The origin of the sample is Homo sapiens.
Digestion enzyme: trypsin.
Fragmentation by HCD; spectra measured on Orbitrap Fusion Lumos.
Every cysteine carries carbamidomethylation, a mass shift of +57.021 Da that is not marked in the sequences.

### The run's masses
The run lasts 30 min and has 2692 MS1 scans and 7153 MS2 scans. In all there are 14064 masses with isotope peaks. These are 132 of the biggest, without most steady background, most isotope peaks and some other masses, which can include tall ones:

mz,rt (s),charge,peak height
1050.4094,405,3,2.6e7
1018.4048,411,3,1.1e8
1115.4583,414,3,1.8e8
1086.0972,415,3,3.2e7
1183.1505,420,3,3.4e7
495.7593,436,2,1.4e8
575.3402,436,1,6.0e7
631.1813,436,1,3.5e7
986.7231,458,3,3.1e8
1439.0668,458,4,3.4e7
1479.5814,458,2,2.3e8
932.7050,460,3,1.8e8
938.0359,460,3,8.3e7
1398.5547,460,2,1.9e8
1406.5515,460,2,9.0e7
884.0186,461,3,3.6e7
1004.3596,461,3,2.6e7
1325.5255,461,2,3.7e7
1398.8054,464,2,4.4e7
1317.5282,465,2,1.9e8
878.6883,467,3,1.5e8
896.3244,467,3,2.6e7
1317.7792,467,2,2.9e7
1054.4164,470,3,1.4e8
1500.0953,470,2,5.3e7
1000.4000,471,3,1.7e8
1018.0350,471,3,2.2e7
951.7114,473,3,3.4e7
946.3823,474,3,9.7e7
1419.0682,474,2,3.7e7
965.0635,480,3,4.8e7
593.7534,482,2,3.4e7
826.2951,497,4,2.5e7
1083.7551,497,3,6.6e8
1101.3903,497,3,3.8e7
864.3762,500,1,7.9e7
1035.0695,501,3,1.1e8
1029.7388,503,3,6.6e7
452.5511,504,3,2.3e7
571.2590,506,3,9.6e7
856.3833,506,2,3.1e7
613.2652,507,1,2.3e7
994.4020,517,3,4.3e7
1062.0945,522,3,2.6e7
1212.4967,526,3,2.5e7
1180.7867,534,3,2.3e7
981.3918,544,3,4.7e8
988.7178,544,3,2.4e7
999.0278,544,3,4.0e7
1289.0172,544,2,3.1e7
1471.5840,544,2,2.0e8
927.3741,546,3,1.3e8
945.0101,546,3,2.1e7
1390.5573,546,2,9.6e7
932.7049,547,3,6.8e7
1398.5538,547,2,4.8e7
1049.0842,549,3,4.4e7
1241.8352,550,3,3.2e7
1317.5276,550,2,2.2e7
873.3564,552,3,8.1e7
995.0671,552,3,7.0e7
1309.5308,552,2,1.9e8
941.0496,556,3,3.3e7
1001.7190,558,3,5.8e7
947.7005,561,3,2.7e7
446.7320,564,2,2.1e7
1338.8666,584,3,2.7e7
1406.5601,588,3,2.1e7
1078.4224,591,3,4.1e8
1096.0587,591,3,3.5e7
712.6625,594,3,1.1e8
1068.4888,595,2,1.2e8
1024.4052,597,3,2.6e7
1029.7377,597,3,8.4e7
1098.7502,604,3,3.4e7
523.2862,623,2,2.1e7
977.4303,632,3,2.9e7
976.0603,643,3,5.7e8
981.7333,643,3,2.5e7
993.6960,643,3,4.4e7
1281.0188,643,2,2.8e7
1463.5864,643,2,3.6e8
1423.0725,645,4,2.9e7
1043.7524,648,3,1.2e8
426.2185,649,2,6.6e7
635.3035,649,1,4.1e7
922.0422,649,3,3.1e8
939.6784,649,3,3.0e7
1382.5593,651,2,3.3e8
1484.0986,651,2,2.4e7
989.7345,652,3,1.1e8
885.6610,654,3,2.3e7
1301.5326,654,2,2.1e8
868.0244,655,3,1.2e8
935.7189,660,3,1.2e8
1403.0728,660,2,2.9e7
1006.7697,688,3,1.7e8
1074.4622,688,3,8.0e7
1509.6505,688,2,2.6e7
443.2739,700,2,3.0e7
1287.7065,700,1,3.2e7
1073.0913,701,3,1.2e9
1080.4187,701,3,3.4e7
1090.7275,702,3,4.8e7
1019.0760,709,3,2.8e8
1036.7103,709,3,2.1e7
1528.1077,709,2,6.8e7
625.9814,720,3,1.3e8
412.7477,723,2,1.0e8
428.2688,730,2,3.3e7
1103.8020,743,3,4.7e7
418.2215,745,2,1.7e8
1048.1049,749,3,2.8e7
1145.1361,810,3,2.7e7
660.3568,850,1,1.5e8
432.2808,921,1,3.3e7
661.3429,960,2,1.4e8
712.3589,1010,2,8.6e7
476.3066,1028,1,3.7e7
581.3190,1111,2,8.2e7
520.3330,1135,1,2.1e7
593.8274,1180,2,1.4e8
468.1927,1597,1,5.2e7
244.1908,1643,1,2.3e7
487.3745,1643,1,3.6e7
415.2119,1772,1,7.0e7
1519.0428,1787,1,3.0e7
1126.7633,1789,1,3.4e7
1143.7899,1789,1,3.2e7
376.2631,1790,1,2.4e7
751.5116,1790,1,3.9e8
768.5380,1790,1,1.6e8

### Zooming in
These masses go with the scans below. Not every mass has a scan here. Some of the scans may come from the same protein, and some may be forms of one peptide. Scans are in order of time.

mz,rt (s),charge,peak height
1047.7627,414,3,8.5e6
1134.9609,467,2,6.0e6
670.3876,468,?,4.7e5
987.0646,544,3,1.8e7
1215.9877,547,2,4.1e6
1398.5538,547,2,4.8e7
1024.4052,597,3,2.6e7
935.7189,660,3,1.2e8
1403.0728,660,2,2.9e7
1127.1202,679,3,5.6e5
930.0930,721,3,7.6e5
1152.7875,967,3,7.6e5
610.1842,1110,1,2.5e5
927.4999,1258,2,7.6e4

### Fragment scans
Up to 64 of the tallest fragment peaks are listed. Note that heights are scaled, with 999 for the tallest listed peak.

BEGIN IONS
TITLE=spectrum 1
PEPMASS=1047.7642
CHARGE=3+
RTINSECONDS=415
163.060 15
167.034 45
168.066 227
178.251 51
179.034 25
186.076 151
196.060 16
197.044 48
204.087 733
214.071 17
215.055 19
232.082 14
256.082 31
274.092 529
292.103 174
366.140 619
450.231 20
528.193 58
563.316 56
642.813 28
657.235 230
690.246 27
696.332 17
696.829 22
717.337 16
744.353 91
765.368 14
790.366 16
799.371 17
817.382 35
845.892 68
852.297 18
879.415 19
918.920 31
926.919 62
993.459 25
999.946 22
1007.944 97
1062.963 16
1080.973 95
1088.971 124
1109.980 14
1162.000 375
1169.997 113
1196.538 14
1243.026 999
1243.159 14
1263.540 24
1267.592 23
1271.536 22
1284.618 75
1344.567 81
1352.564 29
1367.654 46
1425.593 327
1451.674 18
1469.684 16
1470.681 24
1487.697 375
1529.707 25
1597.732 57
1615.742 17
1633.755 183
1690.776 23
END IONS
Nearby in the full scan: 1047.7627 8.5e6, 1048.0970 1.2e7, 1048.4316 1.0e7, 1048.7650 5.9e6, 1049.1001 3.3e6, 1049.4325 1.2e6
Leading candidate: YKN(+1856.66)NSDISSTR (highly likely)
Source protein: Immunoglobulin heavy constant mu (IGHM, P01871)
Fragment ions: 450.231 y4, 563.316 y5, 765.368 y7, 879.415 y8, 993.459 y9, 817.382 b7-H2O, 168.066 HexNAc-2H2O, 186.076 HexNAc-H2O, 204.087 HexNAc, 274.092 NeuAc-H2O, 292.103 NeuAc, 366.140 HexHexNAc, 528.193 Hex2HexNAc, 642.813 Y0(2+), 657.235 HexHexNAcNeuAc, 744.353 Y1(2+), 845.892 Y2(2+), 918.920 Y2+Fuc(2+), 926.919 Y3(2+), 1007.944 Y4(2+), 1088.971 Y5(2+), 1284.618 Y0, 1487.697 Y1, 1633.755 Y1+Fuc, 1690.776 Y2

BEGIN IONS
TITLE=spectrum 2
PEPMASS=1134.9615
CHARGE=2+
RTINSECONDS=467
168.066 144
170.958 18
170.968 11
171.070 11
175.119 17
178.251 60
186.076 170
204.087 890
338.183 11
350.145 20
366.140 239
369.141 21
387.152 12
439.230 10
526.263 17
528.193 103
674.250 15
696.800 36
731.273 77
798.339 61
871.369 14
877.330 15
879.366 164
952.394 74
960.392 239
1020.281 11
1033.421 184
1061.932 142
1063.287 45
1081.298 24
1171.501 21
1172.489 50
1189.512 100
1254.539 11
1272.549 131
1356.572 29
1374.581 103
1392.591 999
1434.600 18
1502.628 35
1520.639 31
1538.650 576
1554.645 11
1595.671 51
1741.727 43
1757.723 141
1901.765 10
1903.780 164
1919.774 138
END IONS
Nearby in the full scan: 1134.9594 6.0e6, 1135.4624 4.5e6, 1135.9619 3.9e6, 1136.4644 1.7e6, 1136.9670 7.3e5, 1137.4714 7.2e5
Leading candidate: EEQYN(+1095.40)STFR (highly likely)
Source protein: Immunoglobulin heavy constant gamma 3 (IGHG3, P01860)
Fragment ions: 175.119 y1, 387.152 b3, 369.141 b3-H2O, 168.066 HexNAc-2H2O, 186.076 HexNAc-H2O, 204.087 HexNAc, 366.140 HexHexNAc, 528.193 Hex2HexNAc, 871.369 Y3(2+), 952.394 Y4(2+), 1033.421 Y5(2+), 1741.727 Y3, 1903.780 Y4

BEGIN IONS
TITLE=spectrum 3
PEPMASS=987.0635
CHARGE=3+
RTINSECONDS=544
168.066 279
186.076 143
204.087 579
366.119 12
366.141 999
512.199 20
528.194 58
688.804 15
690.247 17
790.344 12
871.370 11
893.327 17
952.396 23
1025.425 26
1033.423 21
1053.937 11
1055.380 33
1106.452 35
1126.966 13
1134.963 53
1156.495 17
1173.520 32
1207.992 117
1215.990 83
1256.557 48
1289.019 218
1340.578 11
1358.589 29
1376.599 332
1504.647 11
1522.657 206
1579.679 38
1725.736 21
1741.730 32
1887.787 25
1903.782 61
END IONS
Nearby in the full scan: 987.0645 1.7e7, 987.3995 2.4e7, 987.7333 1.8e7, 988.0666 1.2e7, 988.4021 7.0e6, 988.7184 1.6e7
Leading candidate: no reliable match

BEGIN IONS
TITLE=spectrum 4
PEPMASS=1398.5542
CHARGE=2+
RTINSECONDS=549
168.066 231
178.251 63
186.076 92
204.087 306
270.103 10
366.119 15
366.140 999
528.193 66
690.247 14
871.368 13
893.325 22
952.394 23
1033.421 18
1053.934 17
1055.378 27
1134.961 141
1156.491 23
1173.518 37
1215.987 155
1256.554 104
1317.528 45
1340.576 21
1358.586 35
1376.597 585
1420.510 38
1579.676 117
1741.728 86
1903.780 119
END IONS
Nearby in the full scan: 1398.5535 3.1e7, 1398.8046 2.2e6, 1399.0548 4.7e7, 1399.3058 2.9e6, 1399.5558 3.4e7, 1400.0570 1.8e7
Leading candidate: not identified

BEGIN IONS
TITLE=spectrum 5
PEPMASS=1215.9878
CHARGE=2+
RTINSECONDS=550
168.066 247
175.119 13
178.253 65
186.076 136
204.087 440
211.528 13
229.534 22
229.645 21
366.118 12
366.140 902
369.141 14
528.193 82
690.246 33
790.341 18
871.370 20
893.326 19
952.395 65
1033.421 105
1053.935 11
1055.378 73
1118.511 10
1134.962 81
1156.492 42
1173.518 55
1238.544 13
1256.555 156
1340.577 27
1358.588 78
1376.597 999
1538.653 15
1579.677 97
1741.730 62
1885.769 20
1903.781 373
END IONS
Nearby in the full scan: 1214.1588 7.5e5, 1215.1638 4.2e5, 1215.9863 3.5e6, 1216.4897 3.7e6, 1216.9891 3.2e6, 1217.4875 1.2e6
Leading candidate: no peptide assigned

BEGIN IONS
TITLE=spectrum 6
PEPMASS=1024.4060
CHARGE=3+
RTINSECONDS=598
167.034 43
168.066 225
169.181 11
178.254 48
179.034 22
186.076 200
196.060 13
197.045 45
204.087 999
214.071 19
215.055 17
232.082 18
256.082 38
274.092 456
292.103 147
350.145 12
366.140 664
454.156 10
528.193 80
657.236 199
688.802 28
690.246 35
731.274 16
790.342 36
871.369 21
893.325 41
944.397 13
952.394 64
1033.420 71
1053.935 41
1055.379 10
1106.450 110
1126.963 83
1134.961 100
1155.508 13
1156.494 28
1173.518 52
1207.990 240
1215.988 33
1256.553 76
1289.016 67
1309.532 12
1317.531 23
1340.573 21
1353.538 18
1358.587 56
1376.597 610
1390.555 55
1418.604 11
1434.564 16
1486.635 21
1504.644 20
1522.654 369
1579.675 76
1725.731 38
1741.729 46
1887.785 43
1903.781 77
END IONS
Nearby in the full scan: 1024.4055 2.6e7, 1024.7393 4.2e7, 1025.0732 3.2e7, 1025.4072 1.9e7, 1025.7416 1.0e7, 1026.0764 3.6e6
Leading candidate: none found

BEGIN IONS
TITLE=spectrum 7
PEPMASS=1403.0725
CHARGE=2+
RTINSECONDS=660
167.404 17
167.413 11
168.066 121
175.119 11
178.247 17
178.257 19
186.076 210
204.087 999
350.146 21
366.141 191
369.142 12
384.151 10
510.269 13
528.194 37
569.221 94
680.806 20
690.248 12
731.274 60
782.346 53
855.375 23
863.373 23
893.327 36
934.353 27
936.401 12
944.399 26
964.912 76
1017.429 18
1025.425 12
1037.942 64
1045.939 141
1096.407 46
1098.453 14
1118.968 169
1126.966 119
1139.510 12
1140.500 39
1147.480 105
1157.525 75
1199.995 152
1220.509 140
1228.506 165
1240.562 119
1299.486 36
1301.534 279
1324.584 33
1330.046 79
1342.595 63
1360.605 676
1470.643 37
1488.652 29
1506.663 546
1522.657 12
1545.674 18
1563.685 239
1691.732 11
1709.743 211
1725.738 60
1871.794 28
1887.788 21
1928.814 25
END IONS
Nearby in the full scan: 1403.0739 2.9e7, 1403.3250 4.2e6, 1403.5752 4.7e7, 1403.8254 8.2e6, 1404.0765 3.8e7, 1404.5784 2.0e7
Leading candidate: EEQFN(+1647.61)STFR (highly likely)
Source protein: Immunoglobulin heavy constant gamma 2 (IGHG2, P01859)
Fragment ions: 175.119 y1, 510.269 y4, 369.142 b3-H2O, 168.066 HexNAc-2H2O, 186.076 HexNAc-H2O, 204.087 HexNAc, 366.141 HexHexNAc, 528.194 Hex2HexNAc, 680.806 Y1(2+), 782.346 Y2(2+), 855.375 Y2+Fuc(2+), 863.373 Y3(2+), 944.399 Y4(2+), 1025.425 Y5(2+), 1157.525 Y0, 1360.605 Y1, 1506.663 Y1+Fuc, 1563.685 Y2, 1709.743 Y2+Fuc, 1725.738 Y3, 1887.788 Y4

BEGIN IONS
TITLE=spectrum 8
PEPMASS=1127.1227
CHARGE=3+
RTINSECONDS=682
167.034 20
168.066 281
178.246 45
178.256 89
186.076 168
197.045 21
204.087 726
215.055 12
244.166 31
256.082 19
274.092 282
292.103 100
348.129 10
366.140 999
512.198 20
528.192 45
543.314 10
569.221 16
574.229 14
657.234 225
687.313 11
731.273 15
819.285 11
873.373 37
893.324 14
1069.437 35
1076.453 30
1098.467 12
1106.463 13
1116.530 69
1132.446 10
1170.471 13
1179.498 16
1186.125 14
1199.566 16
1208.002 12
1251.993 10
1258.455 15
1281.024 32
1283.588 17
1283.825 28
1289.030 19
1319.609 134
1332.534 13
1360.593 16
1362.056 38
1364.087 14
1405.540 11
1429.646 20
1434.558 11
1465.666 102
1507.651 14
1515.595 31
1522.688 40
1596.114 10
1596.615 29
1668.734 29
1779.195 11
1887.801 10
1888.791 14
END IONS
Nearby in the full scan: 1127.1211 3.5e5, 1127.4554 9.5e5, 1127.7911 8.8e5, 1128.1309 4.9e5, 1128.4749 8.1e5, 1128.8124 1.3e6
Leading candidate: N(+2262.81)ECGILADPK (highly likely)
Source protein: IgGFc-binding protein (FCGBP, Q9Y6R7)
Fragment ions: 244.166 y2, 543.314 y5, 574.229 b5, 687.313 b6, 873.373 b8, 168.066 HexNAc-2H2O, 186.076 HexNAc-H2O, 204.087 HexNAc, 274.092 NeuAc-H2O, 292.103 NeuAc, 366.140 HexHexNAc, 512.198 HexHexNAcFuc, 528.192 Hex2HexNAc, 657.234 HexHexNAcNeuAc, 1116.530 Y0, 1319.609 Y1, 1465.666 Y1+Fuc, 1522.688 Y2

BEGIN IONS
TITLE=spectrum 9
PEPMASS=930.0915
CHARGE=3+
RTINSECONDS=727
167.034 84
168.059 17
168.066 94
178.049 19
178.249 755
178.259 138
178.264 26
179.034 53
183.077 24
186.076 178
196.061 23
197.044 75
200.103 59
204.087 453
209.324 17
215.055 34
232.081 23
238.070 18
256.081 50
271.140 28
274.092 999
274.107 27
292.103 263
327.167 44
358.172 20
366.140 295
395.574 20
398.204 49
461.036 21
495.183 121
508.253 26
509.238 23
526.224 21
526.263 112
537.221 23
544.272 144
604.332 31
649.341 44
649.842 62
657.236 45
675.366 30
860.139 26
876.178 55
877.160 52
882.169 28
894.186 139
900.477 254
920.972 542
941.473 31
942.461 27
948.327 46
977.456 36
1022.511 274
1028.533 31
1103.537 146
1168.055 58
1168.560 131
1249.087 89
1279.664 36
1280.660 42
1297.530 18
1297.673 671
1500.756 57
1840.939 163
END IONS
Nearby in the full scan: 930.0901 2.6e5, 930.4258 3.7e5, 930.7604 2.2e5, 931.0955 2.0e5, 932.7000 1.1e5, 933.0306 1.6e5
Leading candidate: AQASSVPTAQPQAEGSLAK + O-linked sugar of composition HexNAc1Hex1NeuAc2 (+947.323 Da) (site open) (highly likely)
Source protein: Immunoglobulin delta heavy chain (P0DOX3) (or a close relative)
Fragment ions: 604.332 y6, 675.366 y7, 900.477 y9, 1028.533 y10, 1297.673 y13, 649.341 y13(2+), 200.103 b2, 271.140 b3, 358.172 b4, 544.272 b6, 941.473 b10, 1279.664 y13-H2O, 183.077 b2-NH3, 526.263 b6-H2O, 168.066 HexNAc-2H2O, 186.076 HexNAc-H2O, 204.087 HexNAc, 274.092 NeuAc-H2O, 292.103 NeuAc, 366.140 HexHexNAc, 657.236 HexHexNAcNeuAc, 920.972 Y0(2+), 1022.511 Y1(2+), 1840.939 Y0, 398.204 int(PTAQ), 649.842 y13(2+) iso1, 1280.660 y13-H2O iso1

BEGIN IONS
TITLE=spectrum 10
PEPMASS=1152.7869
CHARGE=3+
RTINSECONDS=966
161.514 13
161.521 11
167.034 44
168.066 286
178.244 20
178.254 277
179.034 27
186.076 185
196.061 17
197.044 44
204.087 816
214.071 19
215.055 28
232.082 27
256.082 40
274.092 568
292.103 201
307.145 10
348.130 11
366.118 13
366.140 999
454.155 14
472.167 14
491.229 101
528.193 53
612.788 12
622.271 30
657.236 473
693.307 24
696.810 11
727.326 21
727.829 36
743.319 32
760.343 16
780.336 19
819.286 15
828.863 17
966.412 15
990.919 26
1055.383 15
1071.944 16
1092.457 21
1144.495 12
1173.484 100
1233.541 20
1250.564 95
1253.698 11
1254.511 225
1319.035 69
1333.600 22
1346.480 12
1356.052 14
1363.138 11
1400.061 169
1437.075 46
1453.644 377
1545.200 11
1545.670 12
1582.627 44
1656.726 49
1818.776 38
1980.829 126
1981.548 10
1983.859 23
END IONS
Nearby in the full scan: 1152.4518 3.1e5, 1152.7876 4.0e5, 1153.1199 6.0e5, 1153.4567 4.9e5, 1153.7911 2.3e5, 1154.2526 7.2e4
Leading candidate: LGN(+2204.77)WSAMPSCK as its M+1 isotope (highly likely)
Source protein: Beta-2-glycoprotein 1 (APOH, P02749)
Fragment ions: 307.145 y2, 491.229 y4, 622.271 y5, 693.307 y6, 780.336 y7, 966.412 y8, 760.343 b7, 743.319 b7-NH3, 168.066 HexNAc-2H2O, 186.076 HexNAc-H2O, 204.087 HexNAc, 274.092 NeuAc-H2O, 292.103 NeuAc, 366.140 HexHexNAc, 528.193 Hex2HexNAc, 657.236 HexHexNAcNeuAc, 727.326 Y1(2+), 828.863 Y2(2+), 990.919 Y4(2+), 1071.944 Y5(2+), 1250.564 Y0, 1453.644 Y1, 1656.726 Y2, 1818.776 Y3, 1980.829 Y4, 727.829 Y1(2+) iso1

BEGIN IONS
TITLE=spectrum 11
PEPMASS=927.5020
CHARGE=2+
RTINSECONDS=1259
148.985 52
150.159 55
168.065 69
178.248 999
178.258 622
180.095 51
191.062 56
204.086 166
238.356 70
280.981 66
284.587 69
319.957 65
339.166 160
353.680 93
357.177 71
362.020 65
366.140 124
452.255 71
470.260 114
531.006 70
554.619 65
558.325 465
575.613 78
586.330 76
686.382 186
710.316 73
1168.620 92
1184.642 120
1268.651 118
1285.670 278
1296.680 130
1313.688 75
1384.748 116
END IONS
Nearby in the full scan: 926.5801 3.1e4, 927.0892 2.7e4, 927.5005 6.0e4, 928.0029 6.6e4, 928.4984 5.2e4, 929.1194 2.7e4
Leading candidate: AGEGLLAVQITDQEGKPK (about even)
Source protein: Filamin-B (FLNB, O75369), if the peptide is right
Fragment ions: 558.325 y5, 686.382 y6, 1168.620 b12, 1296.680 b13

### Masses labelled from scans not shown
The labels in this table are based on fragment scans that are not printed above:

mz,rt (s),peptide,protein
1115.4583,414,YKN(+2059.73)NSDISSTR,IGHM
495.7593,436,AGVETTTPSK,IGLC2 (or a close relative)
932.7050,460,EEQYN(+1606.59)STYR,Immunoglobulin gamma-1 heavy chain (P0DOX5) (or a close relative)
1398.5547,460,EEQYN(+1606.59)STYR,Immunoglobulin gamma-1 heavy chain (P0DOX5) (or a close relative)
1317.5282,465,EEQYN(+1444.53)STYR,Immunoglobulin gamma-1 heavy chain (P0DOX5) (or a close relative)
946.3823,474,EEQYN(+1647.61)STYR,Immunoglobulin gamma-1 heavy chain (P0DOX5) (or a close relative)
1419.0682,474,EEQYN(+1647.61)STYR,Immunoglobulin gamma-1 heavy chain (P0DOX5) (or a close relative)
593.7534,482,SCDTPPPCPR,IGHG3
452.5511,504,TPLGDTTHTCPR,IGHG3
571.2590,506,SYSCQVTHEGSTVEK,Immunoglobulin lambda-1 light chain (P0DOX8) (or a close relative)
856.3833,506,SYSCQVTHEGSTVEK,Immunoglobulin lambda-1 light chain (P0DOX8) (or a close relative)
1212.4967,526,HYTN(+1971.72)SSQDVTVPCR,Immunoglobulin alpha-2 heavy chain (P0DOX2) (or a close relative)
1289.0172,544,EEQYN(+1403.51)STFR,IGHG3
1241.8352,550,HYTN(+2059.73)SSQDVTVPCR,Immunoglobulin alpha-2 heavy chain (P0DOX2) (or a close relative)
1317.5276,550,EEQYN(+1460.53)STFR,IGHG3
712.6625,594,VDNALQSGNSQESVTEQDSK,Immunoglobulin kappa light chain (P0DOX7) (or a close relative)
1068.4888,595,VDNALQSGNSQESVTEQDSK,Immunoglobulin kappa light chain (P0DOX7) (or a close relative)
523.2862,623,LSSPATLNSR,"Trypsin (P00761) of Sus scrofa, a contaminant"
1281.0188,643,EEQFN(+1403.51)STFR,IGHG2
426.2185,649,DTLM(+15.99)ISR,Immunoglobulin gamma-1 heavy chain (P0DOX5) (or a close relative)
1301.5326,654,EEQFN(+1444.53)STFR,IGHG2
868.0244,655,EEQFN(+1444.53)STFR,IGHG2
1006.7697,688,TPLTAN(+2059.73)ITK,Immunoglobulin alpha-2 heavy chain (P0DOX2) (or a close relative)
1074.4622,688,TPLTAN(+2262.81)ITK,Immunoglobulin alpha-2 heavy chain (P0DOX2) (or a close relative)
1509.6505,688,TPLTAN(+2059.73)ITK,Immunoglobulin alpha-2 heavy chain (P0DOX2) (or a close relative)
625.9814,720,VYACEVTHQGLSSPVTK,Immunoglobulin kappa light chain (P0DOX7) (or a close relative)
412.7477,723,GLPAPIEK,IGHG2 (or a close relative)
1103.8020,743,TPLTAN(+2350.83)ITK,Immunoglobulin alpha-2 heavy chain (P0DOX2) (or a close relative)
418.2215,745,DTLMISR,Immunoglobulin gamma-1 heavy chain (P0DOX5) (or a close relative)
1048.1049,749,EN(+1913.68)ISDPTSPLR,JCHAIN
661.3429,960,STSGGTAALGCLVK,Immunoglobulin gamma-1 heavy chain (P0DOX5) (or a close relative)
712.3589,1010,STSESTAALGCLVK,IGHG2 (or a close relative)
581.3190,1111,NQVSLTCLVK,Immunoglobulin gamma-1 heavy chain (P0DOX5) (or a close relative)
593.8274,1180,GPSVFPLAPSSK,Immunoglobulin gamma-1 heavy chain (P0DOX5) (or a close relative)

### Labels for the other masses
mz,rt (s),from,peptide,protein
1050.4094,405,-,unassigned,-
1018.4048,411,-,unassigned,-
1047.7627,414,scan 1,YKN(+1856.66)NSDISSTR,IGHM
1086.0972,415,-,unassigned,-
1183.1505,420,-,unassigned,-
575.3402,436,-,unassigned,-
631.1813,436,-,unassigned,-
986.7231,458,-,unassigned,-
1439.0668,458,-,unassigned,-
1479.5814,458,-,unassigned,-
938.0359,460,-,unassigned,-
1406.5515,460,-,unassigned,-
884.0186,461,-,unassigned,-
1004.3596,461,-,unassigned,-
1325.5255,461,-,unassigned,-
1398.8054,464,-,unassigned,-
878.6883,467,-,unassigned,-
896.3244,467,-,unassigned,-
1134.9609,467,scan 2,EEQYN(+1095.40)STFR,IGHG3
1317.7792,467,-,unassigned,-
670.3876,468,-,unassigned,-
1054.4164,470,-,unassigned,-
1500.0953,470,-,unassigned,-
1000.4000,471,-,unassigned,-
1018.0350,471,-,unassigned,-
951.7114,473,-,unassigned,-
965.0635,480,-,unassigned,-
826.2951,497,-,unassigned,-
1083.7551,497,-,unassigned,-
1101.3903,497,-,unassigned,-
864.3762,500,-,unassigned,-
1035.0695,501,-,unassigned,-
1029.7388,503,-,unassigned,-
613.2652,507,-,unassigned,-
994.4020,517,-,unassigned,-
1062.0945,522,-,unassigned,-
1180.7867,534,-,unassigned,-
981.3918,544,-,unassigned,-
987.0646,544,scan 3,unassigned,-
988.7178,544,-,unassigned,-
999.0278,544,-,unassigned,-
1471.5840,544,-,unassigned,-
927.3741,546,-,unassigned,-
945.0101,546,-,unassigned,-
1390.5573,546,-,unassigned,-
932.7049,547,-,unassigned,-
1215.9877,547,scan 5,unassigned,-
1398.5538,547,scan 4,unassigned,-
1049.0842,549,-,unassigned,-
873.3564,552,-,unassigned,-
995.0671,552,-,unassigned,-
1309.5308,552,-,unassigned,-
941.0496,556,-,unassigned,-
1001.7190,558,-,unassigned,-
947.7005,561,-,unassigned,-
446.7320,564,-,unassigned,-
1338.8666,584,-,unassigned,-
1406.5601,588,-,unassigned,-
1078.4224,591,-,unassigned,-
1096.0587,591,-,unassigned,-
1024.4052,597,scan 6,unassigned,-
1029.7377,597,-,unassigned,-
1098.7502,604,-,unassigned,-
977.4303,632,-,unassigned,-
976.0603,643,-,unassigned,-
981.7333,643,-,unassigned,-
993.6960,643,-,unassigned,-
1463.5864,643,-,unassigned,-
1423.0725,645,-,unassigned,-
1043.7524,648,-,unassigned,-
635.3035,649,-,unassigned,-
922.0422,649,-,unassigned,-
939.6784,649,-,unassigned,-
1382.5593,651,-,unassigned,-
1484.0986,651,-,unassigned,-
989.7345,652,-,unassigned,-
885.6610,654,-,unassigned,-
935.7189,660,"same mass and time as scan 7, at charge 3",EEQFN(+1647.61)STFR,IGHG2
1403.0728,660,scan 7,EEQFN(+1647.61)STFR,IGHG2
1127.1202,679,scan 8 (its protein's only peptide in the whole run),N(+2262.81)ECGILADPK,FCGBP (rests on one peptide)
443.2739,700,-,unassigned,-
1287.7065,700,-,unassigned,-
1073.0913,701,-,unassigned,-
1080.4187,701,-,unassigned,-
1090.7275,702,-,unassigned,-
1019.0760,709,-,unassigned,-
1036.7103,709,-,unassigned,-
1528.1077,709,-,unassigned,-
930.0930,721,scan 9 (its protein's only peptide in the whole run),"AQASSVPTAQPQAEGSLAK plus O-linked sugar of composition HexNAc1Hex1NeuAc2 (+947.323 Da), site not determined",Immunoglobulin delta heavy chain (P0DOX3) (or a close relative) (rests on one peptide)
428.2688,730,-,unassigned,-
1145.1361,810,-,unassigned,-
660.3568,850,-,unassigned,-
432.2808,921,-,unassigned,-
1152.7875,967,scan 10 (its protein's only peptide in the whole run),LGN(+2204.77)WSAMPSCK as its M+1 isotope,APOH (rests on one peptide)
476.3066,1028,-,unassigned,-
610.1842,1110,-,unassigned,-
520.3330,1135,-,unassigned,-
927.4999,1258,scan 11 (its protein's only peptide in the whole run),AGEGLLAVQITDQEGKPK (only a guess),"FLNB, if the peptide is right (rests on one peptide)"
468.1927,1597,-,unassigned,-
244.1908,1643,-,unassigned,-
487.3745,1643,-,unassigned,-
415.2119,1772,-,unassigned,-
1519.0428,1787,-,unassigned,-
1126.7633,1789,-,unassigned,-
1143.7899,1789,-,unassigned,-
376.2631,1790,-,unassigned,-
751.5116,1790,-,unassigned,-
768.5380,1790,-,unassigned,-